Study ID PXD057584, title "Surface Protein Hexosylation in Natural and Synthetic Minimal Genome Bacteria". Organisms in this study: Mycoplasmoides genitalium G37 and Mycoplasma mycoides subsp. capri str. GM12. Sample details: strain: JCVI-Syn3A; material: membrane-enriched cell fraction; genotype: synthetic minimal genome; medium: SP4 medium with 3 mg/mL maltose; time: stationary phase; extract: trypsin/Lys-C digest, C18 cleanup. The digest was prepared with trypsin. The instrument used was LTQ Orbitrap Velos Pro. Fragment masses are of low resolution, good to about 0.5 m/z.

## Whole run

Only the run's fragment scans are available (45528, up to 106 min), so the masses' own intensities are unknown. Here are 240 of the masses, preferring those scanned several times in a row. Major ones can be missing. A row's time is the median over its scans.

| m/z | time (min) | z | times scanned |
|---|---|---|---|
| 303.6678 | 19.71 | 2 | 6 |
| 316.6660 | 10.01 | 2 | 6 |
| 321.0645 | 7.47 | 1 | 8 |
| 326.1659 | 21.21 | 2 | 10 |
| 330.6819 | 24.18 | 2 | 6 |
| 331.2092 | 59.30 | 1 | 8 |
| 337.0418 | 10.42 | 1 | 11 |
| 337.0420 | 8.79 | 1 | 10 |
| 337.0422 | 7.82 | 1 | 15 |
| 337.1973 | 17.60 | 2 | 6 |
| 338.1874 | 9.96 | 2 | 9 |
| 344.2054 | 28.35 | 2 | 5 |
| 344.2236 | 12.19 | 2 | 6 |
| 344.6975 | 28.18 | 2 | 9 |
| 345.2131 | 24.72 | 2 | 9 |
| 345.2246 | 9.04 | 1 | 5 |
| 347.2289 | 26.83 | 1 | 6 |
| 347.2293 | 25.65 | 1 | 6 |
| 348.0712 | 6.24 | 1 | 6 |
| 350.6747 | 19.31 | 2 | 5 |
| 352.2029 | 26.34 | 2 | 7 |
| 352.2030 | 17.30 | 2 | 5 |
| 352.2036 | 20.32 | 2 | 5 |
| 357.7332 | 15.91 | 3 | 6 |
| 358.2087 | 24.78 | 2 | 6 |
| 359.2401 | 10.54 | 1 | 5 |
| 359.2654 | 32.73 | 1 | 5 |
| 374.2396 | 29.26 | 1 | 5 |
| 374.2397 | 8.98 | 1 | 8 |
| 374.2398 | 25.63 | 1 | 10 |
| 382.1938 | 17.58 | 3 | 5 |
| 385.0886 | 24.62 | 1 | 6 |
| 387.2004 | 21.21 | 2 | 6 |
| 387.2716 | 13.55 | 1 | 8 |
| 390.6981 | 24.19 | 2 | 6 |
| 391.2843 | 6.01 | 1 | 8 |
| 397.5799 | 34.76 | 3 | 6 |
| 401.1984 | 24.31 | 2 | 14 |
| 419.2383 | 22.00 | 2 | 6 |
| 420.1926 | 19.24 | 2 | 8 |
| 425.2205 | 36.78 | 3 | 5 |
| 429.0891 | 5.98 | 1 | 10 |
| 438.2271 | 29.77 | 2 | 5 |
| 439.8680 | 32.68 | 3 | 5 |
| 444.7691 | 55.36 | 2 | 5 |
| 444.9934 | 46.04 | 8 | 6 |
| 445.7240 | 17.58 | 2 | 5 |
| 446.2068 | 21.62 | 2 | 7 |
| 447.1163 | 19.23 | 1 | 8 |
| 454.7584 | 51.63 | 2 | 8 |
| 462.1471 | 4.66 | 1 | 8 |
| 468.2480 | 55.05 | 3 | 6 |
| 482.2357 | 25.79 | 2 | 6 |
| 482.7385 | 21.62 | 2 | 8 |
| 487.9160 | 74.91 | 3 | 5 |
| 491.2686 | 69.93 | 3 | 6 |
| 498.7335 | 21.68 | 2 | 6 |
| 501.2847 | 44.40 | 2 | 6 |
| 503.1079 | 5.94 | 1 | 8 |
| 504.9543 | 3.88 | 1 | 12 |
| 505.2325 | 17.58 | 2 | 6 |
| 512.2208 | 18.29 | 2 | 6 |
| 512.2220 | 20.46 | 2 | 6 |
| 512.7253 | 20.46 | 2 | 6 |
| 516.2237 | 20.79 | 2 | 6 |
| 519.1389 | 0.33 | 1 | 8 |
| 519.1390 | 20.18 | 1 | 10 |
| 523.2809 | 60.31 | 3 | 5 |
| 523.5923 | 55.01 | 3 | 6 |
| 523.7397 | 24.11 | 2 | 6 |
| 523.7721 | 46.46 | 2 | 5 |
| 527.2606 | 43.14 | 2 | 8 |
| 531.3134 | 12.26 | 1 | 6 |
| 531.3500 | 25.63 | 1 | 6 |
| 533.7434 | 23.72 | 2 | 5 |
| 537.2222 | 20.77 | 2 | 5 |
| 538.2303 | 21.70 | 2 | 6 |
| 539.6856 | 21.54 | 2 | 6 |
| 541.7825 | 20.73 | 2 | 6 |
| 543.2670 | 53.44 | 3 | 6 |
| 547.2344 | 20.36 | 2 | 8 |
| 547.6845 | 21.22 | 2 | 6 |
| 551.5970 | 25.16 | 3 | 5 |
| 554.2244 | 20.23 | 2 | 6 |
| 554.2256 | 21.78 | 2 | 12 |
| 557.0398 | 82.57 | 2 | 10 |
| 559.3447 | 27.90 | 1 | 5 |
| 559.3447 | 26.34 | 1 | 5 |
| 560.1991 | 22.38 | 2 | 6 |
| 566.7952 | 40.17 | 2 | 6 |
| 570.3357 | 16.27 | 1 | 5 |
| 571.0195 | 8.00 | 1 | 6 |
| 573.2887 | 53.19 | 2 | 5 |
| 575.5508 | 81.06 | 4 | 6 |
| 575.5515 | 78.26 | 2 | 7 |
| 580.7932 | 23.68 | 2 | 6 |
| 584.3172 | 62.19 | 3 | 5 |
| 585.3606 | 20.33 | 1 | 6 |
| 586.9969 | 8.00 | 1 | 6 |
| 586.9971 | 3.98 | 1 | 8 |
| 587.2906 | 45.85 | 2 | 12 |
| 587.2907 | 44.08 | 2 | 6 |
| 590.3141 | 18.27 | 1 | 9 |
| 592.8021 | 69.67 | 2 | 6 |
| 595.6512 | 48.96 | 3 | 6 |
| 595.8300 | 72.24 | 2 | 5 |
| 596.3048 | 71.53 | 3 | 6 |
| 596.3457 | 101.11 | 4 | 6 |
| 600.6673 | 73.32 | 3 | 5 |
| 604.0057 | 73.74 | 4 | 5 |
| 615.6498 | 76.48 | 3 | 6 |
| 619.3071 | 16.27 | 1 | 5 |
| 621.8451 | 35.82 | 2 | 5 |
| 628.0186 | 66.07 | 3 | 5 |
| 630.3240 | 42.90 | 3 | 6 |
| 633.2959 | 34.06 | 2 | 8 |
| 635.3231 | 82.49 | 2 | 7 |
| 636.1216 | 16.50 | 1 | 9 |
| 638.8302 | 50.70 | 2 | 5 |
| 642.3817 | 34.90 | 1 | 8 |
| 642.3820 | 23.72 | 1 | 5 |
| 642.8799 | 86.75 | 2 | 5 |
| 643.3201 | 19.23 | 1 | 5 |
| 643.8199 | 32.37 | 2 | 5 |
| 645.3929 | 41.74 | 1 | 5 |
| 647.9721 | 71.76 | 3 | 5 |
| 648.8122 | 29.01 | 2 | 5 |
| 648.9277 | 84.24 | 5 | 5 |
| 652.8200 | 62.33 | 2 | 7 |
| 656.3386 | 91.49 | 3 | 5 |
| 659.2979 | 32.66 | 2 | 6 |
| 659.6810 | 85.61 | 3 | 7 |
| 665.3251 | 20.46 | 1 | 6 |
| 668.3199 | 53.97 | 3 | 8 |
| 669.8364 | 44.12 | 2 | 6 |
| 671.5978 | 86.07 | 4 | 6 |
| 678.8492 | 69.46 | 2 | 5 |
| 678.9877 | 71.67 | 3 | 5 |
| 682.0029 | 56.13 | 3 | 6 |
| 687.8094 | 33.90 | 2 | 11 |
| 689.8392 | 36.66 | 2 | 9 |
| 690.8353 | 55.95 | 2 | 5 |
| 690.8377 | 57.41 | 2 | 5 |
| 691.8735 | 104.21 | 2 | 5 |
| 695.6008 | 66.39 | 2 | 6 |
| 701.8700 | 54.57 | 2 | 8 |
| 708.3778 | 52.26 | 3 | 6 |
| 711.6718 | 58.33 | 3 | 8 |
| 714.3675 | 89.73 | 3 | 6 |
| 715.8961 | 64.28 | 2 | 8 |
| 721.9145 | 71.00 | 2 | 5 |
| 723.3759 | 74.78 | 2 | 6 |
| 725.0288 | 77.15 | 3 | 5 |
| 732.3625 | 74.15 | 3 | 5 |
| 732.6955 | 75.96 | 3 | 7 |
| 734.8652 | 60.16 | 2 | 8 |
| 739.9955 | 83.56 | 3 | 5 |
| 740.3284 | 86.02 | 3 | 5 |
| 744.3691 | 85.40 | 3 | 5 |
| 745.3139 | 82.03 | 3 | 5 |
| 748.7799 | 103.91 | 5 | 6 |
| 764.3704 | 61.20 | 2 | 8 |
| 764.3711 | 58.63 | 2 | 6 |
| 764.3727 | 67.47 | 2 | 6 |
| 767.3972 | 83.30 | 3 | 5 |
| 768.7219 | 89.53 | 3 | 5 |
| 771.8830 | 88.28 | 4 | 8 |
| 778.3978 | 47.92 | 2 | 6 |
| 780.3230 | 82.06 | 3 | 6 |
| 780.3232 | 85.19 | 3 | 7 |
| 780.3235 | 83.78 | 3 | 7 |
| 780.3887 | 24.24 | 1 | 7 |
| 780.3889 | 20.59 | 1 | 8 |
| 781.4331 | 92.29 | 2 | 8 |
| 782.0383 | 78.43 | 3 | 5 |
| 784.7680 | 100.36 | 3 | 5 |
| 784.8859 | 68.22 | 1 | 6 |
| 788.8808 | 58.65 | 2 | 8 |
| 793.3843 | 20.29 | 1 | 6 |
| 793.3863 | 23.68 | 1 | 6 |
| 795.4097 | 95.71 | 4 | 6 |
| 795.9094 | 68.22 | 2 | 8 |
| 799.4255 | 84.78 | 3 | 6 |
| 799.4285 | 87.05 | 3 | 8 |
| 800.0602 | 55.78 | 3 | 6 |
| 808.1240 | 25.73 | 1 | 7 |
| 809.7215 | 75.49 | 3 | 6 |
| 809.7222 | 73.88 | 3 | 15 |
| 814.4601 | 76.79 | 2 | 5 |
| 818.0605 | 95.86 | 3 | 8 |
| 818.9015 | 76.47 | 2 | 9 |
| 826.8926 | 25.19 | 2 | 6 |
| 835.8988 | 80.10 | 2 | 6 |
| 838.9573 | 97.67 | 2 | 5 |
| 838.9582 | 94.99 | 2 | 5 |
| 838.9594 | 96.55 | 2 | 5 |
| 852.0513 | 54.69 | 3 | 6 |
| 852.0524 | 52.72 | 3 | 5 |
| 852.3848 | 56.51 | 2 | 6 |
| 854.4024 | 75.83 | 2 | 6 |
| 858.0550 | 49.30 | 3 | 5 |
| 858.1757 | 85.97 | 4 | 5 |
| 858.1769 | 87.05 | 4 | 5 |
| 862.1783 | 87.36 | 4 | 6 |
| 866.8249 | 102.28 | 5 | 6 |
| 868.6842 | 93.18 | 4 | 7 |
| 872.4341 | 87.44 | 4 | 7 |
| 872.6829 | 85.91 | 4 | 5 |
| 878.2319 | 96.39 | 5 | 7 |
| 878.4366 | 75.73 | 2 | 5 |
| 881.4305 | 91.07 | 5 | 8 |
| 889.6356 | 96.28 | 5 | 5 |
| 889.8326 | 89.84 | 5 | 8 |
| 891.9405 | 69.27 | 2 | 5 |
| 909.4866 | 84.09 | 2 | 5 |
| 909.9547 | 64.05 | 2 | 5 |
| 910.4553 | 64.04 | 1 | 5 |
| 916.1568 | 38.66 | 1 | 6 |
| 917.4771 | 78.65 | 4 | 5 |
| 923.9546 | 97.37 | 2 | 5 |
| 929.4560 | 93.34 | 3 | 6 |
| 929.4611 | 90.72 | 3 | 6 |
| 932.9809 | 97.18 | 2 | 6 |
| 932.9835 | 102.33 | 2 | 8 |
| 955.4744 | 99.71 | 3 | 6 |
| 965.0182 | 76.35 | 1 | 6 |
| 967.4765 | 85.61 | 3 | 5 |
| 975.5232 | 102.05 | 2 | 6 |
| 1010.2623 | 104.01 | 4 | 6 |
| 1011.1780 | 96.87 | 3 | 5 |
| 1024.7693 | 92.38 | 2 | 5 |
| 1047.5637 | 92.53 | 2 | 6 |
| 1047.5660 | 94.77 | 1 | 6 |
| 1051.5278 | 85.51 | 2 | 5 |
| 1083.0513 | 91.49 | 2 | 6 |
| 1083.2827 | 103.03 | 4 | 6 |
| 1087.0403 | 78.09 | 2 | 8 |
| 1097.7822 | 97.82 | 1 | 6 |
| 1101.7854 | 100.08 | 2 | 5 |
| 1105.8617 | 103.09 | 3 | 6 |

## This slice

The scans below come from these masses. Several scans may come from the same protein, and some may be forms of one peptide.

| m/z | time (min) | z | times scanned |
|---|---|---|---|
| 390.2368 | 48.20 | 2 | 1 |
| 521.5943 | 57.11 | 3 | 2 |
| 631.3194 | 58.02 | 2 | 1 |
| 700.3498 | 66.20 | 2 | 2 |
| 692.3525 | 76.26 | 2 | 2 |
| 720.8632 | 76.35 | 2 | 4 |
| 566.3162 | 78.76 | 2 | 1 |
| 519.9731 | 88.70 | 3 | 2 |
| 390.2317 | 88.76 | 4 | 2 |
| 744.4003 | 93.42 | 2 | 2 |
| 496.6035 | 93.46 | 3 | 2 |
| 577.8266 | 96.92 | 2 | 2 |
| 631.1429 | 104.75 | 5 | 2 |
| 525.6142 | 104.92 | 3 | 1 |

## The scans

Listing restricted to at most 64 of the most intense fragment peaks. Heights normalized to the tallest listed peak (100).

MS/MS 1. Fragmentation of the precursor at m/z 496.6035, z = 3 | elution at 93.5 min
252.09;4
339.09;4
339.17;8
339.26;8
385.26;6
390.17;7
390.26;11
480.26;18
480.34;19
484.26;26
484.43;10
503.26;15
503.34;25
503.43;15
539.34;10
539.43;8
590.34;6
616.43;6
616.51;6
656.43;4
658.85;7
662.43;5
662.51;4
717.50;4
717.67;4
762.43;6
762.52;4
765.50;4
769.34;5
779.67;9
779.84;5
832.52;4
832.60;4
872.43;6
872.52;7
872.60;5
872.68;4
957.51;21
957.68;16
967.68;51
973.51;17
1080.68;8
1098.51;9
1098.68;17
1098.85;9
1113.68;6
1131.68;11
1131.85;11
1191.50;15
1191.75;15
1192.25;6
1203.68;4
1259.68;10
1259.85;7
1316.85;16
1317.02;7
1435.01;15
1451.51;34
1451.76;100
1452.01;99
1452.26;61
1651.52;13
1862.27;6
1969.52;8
Annotated peaks:
y3	390.26
y4	503.34
y5	616.51
y6	717.50
y7	832.52
y10	1131.85
y11	1259.68
b6	656.43
b8	872.52
b10	1098.68
y10-H2O	1113.68
b3-H2O	339.17
b5-H2O	539.34
b9-H2O^2	484.26
b10-H2O	1080.68
b12-H2O^2	662.43
Candidate sequences:
1) EVQSIVDTLLDQK, probability 90%
Source protein: Cell division protein SepF (TS59_0644, A0AAE2JSR6, Mycoplasma mycoides)

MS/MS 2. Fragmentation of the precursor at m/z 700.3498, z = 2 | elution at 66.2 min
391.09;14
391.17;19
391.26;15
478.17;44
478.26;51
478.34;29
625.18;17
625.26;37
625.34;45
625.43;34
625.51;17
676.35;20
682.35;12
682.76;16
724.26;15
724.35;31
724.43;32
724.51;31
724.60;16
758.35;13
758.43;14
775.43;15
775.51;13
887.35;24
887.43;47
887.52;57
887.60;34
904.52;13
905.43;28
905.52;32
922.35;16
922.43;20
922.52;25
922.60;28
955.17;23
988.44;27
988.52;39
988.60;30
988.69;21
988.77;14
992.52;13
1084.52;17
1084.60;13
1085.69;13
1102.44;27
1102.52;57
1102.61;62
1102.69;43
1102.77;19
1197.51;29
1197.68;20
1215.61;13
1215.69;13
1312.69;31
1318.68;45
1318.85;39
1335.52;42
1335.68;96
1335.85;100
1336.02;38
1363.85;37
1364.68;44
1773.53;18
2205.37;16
Annotated peaks:
y3	391.17
y4	478.26
y5	625.34
y6	724.43
y7	887.52
y8	988.52
y9	1102.61
y10	1215.69
y11	1312.69
b6	676.35
b7	775.43
b8	922.60
y9-H2O	1084.52
y10-H2O	1197.68
b7-NH3	758.43
b8-H2O	904.52
b8-NH3	905.52
b9-NH3	992.52
Candidate sequences:
1) SPINTYVFSPM(+15.99)K, probability 98%
Source protein: Cell division protein SepF (TS59_0644, A0AAE2JSR6, Mycoplasma mycoides)

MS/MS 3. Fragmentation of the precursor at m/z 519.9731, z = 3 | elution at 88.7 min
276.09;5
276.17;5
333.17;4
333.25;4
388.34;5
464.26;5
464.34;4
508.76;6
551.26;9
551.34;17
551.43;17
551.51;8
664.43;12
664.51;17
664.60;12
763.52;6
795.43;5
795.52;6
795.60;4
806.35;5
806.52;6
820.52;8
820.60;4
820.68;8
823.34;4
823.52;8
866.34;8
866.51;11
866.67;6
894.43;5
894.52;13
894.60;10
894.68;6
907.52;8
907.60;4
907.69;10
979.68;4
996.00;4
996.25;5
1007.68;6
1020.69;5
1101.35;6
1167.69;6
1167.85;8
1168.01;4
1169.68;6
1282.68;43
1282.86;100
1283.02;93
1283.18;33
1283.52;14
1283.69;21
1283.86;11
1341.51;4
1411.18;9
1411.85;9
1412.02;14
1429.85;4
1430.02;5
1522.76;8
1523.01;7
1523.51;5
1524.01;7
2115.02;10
Annotated peaks:
y3	388.34
y4	551.34
y5	664.51
y6	763.52
y7	820.52
y8	907.69
y9	1020.69
y10	1167.85
y11	1282.86
y12	1411.18
b2	276.17
b7	795.52
b8	894.52
b9	1007.68
b12	1412.02
Candidate sequences:
1) FKDFLSGVLYIKK, probability 99%
Source protein: Cell division protein SepF (TS59_0644, A0AAE2JSR6, Mycoplasma mycoides)

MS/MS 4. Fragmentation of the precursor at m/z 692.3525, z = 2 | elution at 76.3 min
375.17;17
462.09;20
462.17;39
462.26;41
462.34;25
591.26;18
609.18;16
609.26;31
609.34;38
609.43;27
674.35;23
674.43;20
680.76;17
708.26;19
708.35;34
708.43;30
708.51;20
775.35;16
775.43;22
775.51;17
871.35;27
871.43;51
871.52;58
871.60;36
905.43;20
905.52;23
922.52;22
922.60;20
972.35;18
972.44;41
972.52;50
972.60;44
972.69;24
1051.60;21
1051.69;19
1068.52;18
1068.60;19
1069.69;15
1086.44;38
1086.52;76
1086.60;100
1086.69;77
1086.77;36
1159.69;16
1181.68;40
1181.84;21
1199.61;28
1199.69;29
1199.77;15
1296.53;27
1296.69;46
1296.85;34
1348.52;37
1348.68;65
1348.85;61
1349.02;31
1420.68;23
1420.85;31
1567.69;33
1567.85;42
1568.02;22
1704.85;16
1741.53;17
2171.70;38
Relative to scan 2, this peptide measures about 15.99 Da lighter. The peaks in common include that scan's b7 and b8. Moved by the same mass: that scan's y3 to 375.17, y4 to 462.26, y5 to 609.34, y6 to 708.35, y7 to 871.52.
Annotated peaks:
y3	375.17
y4	462.26
y5	609.34
y6	708.35
y7	871.52
y8	972.52
y9	1086.60
y10	1199.69
y11	1296.69
b7	775.43
b8	922.52
y9-H2O	1068.60
b8-NH3	905.52
y5-H2O or y10-H2O^2	591.26
y9-H2O isotope	1069.69
Candidate sequences:
1) SPINTYVFSPMK, probability 99%
Source protein: Cell division protein SepF (TS59_0644, A0AAE2JSR6, Mycoplasma mycoides)

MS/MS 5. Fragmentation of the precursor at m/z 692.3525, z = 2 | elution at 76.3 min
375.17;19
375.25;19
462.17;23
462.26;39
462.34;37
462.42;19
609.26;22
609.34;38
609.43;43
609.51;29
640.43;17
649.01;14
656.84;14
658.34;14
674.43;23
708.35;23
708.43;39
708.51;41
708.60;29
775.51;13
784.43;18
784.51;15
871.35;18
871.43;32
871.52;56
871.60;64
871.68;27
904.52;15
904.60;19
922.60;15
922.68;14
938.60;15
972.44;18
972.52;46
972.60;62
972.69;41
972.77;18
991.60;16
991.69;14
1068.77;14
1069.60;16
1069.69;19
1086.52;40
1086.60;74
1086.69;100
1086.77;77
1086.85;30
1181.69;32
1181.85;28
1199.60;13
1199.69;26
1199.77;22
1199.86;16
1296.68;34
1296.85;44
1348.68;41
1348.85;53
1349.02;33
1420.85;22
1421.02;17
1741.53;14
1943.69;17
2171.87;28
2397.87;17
The same precursor as scan 4 and at about the same time. The peaks in common include that scan's y4, y5, y6, y7, y8, y9, y10 and y11.
Annotated peaks:
y3	375.25
y4	462.26
y5	609.43
y6	708.51
y7	871.60
y8	972.60
y9	1086.69
y10	1199.69
y11	1296.85
y11^2	649.01
b7	775.51
b8	922.60
y9-H2O	1068.77
y9-NH3	1069.69
y10-H2O	1181.85
b6-H2O	658.34
b8-H2O	904.60
b9-H2O	991.60
Candidate sequences:
1) SPINTYVFSPMK, probability 99%
Source protein: Cell division protein SepF (TS59_0644, A0AAE2JSR6, Mycoplasma mycoides)

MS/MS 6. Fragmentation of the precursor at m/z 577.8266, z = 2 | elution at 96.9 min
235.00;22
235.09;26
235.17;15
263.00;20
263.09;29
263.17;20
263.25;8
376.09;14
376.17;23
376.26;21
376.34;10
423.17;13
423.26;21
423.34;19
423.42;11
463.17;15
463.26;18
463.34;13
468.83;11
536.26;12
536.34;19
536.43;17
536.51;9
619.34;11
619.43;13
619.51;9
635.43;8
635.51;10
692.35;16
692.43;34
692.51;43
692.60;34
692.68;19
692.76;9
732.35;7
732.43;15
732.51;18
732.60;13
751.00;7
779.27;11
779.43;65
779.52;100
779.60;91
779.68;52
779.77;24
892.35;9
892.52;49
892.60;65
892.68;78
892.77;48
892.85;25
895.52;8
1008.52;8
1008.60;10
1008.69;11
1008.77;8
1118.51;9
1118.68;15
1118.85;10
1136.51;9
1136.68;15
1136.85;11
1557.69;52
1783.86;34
Annotated peaks:
y3	423.26
y4	536.34
y5	635.51
y6	692.51
y7	779.52
y8	892.68
b2	263.09
b3	376.17
b4	463.26
b6	619.43
b7	732.51
b8	895.52
b9	1008.69
a2	235.09
Candidate sequences:
1) DFLSGVLYIK, probability 99%
Source protein: Cell division protein SepF (TS59_0644, A0AAE2JSR6, Mycoplasma mycoides)

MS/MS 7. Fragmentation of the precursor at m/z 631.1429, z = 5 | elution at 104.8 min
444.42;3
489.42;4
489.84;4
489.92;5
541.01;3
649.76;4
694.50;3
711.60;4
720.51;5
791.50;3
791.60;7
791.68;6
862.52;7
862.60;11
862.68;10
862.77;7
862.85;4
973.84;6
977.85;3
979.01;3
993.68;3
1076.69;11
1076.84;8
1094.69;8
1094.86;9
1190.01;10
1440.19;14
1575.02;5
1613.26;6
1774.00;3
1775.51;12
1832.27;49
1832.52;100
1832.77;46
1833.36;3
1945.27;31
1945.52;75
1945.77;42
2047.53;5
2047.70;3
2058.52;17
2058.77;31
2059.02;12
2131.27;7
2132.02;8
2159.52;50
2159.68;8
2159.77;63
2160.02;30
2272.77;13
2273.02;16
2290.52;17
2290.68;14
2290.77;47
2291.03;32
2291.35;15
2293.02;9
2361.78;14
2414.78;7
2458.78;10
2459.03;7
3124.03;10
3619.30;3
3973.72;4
Annotated peaks:
y6	694.50
y9	977.85
y9^2	489.42
y17	1832.27
y18	1945.52
y19	2058.52
y20	2159.52
y21	2290.52
y22	2361.78
b6	720.51
b7	791.60
b8	862.60
b9	993.68
b10	1094.86
b19	2047.53
b27^2	1440.19
y23-H2O	2414.78
b10-H2O	1076.69
b11-H2O	1190.01
Candidate sequences:
1) TRVSFEAAMTLLGGHAQYLKPGELHLGVR, probability 90%
Source protein: Putrescine carbamoyltransferase (ptcA, Q6MSR6, Mycoplasma mycoides)

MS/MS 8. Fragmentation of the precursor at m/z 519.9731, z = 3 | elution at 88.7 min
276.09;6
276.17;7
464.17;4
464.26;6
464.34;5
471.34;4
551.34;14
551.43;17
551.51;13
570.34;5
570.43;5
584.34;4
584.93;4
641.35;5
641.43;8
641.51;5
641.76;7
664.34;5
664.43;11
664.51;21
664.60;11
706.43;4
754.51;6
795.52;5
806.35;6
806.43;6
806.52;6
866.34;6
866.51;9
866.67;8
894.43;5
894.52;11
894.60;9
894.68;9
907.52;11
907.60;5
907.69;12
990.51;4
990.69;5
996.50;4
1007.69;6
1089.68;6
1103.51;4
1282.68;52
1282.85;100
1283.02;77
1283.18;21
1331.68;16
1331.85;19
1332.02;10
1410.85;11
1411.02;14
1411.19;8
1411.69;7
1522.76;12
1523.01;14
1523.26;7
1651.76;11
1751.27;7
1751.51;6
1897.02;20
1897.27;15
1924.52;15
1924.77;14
Same precursor as scan 3 and at about the same time. The peaks in common include that scan's b7, b8, b9, y4, y5, y8, y11 and y12.
Annotated peaks:
y4	551.43
y5	664.51
y8	907.69
y10^2	584.34
y11	1282.85
y12	1411.02
b2	276.17
b7	795.52
b8	894.52
b9	1007.69
b9-NH3	990.69
Candidate sequences:
1) FKDFLSGVLYIKK, probability 90%
Source protein: Cell division protein SepF (TS59_0644, A0AAE2JSR6, Mycoplasma mycoides)

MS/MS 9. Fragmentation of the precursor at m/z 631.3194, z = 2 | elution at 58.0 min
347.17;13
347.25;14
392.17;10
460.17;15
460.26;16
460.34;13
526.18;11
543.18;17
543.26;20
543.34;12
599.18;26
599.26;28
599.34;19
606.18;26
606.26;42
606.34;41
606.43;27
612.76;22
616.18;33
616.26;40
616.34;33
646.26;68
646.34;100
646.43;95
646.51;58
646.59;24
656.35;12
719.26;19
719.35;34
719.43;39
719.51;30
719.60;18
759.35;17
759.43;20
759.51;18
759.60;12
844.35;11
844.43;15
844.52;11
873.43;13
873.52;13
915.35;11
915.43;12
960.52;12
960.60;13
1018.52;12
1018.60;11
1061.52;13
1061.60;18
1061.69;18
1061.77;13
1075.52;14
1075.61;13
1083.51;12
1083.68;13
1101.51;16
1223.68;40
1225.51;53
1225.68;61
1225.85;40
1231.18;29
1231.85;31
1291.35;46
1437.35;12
Annotated peaks:
y3	347.25
y4	460.26
y6	646.34
y7	759.43
y8	873.52
y9	960.60
y10	1075.52
b6	616.26
b9	915.43
b6-NH3	599.26
b7-NH3	656.35
Candidate sequences:
1) ADDSNIGELSLK, probability 90%
Source protein: PTS system, fructose subfamily, IIA component domain protein (TS59_0912, A0AAE2EIE5, Mycoplasma mycoides)

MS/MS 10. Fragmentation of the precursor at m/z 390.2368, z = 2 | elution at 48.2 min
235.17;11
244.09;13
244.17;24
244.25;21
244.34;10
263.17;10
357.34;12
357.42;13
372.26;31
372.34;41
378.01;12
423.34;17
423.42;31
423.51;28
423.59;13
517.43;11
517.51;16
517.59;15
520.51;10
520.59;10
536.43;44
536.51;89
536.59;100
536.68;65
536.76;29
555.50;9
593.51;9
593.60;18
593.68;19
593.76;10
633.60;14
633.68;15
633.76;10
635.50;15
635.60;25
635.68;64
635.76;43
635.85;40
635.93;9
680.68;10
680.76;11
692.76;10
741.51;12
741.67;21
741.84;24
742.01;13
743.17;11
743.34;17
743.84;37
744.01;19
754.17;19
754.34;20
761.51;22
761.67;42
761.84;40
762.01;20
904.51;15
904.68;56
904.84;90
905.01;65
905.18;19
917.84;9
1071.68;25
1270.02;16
Relative to scan 6, the neutral mass is about 375.18 Da lighter. Recurring here: that scan's y3, y4, y5 and y6. Shifted by that mass: that scan's b6 to 244.17 (b3 here), b7 to 357.42 (b4 here), b8 to 520.59 (b5 here), b9 to 633.68 (b6 here).
Annotated peaks:
y3	423.42
y4	536.59
y5	635.68
y6	692.76
b3	244.17
b4	357.42
b5	520.59
b6	633.68
Candidate sequences:
1) SGVLYIK, probability 90%
Source protein: Cell division protein SepF (TS59_0644, A0AAE2JSR6, Mycoplasma mycoides)

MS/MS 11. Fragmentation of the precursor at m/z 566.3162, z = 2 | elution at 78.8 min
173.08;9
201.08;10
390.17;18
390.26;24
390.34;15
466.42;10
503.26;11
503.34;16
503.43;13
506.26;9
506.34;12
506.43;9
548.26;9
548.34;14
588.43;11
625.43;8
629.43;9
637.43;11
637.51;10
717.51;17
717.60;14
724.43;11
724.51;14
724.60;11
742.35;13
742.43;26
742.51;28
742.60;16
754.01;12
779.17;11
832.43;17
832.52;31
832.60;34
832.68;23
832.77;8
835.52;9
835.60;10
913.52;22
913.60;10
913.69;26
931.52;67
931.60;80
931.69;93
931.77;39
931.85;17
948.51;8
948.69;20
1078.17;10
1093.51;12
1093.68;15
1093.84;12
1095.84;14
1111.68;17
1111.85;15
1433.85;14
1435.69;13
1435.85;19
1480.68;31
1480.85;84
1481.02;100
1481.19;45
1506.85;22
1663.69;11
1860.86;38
Relative to scan 1, this peptide measures about 356.17 Da lighter. The peaks in common include scan 1's y3, y4, y6 and y7. Shifted by that mass: that scan's b10 to 742.51 (b7 here).
Annotated peaks:
y3	390.26
y4	503.34
y6	717.51
y7	832.60
y8	931.69
y8^2	466.42
b2	201.08
b6	629.43
b7	742.51
y8-H2O	913.52
b7-H2O	724.51
a2	173.08
Candidate sequences:
1) SIVDTLLDQK, probability 80%
Source protein: Cell division protein SepF (TS59_0644, A0AAE2JSR6, Mycoplasma mycoides), if the peptide is right

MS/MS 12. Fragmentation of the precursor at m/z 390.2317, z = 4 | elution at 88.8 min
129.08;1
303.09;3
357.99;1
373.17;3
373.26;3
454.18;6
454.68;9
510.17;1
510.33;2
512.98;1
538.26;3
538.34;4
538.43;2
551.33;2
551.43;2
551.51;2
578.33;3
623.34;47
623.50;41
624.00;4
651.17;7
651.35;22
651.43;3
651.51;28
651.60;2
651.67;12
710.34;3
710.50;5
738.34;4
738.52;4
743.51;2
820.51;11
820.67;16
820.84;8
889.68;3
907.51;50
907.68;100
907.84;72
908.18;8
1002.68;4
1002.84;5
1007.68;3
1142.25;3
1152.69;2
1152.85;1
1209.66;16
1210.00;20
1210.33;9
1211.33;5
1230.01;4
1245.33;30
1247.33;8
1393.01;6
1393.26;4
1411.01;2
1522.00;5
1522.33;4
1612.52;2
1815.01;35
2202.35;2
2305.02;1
The same neutral mass as scan 3, at another charge and at about the same time. Recurring here: that scan's b9, y4, y7, y8 and y12.
Annotated peaks:
y4	551.43
y7	820.67
y8	907.68
y8^2	454.68
y12	1411.01
b4	538.34
b5	651.51
b6	738.52
b9	1007.68
y8-H2O	889.68
y9-H2O	1002.84
y12-H2O	1393.01
b3-H2O	373.26
a5	623.34
Candidate sequences:
1) FKDFLSGVLYIKK, probability 90%
Source protein: Cell division protein SepF (TS59_0644, A0AAE2JSR6, Mycoplasma mycoides)

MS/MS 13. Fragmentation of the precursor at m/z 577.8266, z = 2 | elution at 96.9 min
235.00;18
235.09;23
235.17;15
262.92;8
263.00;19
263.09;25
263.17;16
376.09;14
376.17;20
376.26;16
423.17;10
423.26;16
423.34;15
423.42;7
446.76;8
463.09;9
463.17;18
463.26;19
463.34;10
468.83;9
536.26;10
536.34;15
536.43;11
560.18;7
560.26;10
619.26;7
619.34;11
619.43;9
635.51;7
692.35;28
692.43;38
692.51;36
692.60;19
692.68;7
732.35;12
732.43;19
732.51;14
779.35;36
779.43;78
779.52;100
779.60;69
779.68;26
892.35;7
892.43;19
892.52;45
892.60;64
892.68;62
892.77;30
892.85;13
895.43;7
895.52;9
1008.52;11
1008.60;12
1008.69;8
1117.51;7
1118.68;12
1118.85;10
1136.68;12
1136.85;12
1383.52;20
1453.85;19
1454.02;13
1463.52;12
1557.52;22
Same precursor as scan 6 and at about the same time. Shared peaks include that scan's b8, b9, y3, y4, y5, y6, y7 and y8.
Annotated peaks:
y3	423.26
y4	536.34
y5	635.51
y6	692.43
y7	779.52
y8	892.60
y8^2	446.76
b2	263.09
b3	376.17
b4	463.26
b6	619.34
b7	732.43
b8	895.52
b9	1008.60
a2	235.09
Candidate sequences:
1) DFLSGVLYIK, probability 99%
Source protein: Cell division protein SepF (TS59_0644, A0AAE2JSR6, Mycoplasma mycoides)

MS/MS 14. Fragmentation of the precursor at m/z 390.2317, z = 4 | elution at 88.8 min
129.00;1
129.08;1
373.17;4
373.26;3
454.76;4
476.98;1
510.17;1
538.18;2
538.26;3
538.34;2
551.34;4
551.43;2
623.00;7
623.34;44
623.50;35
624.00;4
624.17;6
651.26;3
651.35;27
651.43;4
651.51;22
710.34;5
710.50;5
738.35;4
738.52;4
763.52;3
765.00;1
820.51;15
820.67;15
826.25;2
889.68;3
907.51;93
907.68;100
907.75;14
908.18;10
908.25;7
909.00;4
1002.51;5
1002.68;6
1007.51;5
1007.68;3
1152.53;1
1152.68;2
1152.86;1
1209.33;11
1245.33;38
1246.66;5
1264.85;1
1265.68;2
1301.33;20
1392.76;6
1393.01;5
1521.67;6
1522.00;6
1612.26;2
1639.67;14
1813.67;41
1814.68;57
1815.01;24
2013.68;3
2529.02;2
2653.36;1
The same precursor as scan 12 and at about the same time. Shared peaks include that scan's b4, b5, b6, b9, y4, y7, y8 and y8^2.
Annotated peaks:
y4	551.34
y6	763.52
y7	820.67
y8	907.68
y8^2	454.76
b4	538.26
b5	651.35
b6	738.35
b9	1007.51
y8-H2O	889.68
y9-H2O	1002.68
y12-H2O	1393.01
b10-H2O	1152.68
a5	623.34
Candidate sequences:
1) FKDFLSGVLYIKK, probability 90%
Source protein: Cell division protein SepF (TS59_0644, A0AAE2JSR6, Mycoplasma mycoides)

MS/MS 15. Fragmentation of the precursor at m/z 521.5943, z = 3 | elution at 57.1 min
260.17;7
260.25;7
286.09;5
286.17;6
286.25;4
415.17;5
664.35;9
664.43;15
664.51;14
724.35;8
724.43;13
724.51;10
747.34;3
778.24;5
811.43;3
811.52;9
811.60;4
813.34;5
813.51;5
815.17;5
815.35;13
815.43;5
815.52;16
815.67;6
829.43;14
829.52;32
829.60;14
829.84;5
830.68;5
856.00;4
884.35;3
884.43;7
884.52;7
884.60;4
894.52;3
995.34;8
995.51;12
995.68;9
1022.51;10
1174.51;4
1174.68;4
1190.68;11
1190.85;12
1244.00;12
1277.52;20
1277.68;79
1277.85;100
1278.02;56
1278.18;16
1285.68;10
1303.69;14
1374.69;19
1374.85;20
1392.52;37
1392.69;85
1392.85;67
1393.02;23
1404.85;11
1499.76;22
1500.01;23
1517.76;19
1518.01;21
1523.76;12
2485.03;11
Annotated peaks: none
Candidate sequences: no peptide assigned

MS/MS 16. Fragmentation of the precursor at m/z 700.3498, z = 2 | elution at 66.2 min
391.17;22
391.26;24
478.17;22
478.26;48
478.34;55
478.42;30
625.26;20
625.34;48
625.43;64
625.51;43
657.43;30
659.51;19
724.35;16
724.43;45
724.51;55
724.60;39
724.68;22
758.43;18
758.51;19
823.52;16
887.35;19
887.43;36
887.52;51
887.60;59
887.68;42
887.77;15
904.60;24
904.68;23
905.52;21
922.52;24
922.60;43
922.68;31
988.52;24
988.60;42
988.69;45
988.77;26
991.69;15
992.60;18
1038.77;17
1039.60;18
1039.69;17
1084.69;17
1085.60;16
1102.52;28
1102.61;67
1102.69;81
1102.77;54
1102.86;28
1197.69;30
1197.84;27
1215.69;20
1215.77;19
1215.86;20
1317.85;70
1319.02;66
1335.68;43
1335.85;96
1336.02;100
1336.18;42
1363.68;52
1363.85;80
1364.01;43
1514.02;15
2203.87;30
The same precursor as scan 2 and at about the same time. The peaks in common include scan 2's y3, y4, y5, y6, y7, y8, y9 and y10.
Annotated peaks:
y3	391.26
y4	478.34
y5	625.43
y6	724.51
y7	887.60
y8	988.69
y9	1102.69
y10	1215.86
b8	922.60
y9-H2O	1084.69
b6-NH3	659.51
b7-NH3	758.51
b8-H2O	904.60
b9-H2O	991.69
b9-NH3	992.60
Candidate sequences:
1) SPINTYVFSPM(+15.99)K, probability 90%
Source protein: Cell division protein SepF (TS59_0644, A0AAE2JSR6, Mycoplasma mycoides)

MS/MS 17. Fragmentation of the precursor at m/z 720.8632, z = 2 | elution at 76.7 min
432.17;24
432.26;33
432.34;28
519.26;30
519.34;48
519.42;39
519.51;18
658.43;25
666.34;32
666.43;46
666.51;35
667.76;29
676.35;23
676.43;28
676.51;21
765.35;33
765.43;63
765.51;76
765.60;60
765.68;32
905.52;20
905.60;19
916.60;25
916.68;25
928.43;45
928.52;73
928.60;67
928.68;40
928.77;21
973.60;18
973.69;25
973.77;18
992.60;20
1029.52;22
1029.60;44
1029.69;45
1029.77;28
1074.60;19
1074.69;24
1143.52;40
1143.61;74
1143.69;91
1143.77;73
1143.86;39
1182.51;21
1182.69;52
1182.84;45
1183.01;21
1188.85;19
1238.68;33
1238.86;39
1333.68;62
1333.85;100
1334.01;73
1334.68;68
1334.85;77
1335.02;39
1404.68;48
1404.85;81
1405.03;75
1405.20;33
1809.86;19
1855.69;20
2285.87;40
Annotated peaks:
y3	432.26
y4	519.34
y5	666.43
y6	765.51
y7	928.52
y8	1029.69
y9	1143.69
b6	676.43
b6-H2O	658.43
b8-NH3	905.52
b9-NH3	992.60
Candidate sequences:
1) SPINTYVFSPM(+57.02)K, probability 35%
Source protein: Cell division protein SepF (TS59_0644, A0AAE2JSR6, Mycoplasma mycoides), if the peptide is right

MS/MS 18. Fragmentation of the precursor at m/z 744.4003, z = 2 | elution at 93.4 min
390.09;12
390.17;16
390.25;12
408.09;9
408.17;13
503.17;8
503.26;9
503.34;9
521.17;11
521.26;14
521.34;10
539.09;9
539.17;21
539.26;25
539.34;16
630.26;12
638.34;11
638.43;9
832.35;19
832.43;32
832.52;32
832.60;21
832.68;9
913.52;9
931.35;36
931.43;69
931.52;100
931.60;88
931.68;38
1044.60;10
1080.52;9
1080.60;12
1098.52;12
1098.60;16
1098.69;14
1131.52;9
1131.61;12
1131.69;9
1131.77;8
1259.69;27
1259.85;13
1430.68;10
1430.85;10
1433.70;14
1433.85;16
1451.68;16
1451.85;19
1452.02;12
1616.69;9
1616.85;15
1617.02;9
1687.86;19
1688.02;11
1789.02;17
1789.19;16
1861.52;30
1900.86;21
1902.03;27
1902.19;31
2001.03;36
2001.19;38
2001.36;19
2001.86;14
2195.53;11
Same neutral mass as scan 1, in a different charge state and at about the same time. The peaks in common include scan 1's b10, y3, y4, y7, y10 and y11.
Annotated peaks:
y3	390.17
y4	503.26
y7	832.52
y8	931.52
y9	1044.60
y10	1131.61
y11	1259.69
y11^2	630.26
b10	1098.60
y8-H2O	913.52
b5-H2O	539.26
b6-H2O	638.34
b10-H2O	1080.60
Candidate sequences:
1) EVQSIVDTLLDQK, probability 99%
Source protein: Cell division protein SepF (TS59_0644, A0AAE2JSR6, Mycoplasma mycoides)

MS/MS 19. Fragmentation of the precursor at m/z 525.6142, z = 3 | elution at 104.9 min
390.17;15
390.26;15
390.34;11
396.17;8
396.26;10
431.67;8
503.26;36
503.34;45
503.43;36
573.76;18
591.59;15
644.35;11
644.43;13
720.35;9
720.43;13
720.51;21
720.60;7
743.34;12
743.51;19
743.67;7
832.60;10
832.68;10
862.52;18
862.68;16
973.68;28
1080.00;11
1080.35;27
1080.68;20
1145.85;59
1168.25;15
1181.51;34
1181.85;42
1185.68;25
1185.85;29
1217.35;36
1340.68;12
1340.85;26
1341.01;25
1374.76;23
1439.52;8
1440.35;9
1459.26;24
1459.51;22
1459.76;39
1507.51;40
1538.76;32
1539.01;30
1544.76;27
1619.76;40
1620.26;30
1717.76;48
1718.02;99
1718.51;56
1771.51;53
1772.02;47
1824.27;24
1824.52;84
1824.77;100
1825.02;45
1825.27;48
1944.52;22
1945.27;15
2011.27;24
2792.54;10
Annotated peaks:
y3	390.26
y4	503.34
y7	832.60
b6	644.43
b7	743.51
b11	1185.85
y12-H2O	1340.85
Candidate sequences:
1) SEVQSIVDTLLDQK, probability 35%
Source protein: Cell division protein SepF (TS59_0644, A0AAE2JSR6, Mycoplasma mycoides), if the peptide is right

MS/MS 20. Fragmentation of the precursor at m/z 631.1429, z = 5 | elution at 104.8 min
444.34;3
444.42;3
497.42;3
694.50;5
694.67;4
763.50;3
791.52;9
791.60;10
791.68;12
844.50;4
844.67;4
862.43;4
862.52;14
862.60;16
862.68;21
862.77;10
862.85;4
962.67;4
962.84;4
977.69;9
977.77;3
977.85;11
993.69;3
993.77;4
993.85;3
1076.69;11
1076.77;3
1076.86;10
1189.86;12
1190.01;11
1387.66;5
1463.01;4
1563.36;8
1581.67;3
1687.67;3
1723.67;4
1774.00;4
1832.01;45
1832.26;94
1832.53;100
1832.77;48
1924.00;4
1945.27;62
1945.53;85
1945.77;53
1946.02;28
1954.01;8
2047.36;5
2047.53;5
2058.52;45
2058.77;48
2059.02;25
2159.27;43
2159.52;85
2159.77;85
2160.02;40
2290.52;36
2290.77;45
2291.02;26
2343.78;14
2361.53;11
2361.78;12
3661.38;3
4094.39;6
Same precursor as scan 7 and at about the same time. Recurring here: that scan's y6, y9, y17, y18, y19, y20, y21 and y22.
Annotated peaks:
y6	694.50
y9	977.85
y17	1832.26
y18	1945.53
y19	2058.52
y20	2159.52
y21	2290.52
y22	2361.78
b7	791.68
b8	862.68
b9	993.77
b9^2	497.42
b19	2047.36
b8-H2O	844.67
b10-H2O	1076.69
b11-H2O	1189.86
Candidate sequences:
1) TRVSFEAAMTLLGGHAQYLKPGELHLGVR, probability 90%
Source protein: Putrescine carbamoyltransferase (ptcA, Q6MSR6, Mycoplasma mycoides)

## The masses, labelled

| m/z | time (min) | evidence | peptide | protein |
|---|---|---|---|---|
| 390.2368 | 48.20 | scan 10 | SGVLYIK | Cell division protein SepF (A0AAE2JSR6) |
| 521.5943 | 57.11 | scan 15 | unknown | - |
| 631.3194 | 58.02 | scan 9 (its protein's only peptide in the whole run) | ADDSNIGELSLK | PTS system, fructose subfamily, IIA component domain protein (A0AAE2EIE5) (rests on one peptide) |
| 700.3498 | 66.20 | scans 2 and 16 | SPINTYVFSPM(+15.99)K | Cell division protein SepF (A0AAE2JSR6) |
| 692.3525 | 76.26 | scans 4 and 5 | SPINTYVFSPMK | Cell division protein SepF (A0AAE2JSR6) |
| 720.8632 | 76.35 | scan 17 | SPINTYVFSPM(+57.02)K (only a guess) | Cell division protein SepF (A0AAE2JSR6), if the peptide is right |
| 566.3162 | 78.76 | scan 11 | SIVDTLLDQK (uncertain) | Cell division protein SepF (A0AAE2JSR6), if the peptide is right |
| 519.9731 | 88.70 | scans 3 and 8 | FKDFLSGVLYIKK | Cell division protein SepF (A0AAE2JSR6) |
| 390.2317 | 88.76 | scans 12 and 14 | FKDFLSGVLYIKK | Cell division protein SepF (A0AAE2JSR6) |
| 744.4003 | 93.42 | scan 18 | EVQSIVDTLLDQK | Cell division protein SepF (A0AAE2JSR6) |
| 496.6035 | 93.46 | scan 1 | EVQSIVDTLLDQK | Cell division protein SepF (A0AAE2JSR6) |
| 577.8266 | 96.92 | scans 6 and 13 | DFLSGVLYIK | Cell division protein SepF (A0AAE2JSR6) |
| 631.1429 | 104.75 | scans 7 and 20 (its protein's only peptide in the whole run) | TRVSFEAAMTLLGGHAQYLKPGELHLGVR | ptcA (rests on one peptide) |
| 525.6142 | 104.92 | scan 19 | SEVQSIVDTLLDQK (only a guess) | Cell division protein SepF (A0AAE2JSR6), if the peptide is right |

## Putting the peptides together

- Scans 1, 2, 3, 4, 5, 6, 8, 10, 12, 13, 14, 16 and 18: 5 peptides of Cell division protein SepF (TS59_0644, A0AAE2JSR6, Mycoplasma mycoides). These scans cover residues 67-78, 81-93 and 110-122 of its 138 residues. Scans 11, 17 and 19 may belong here too.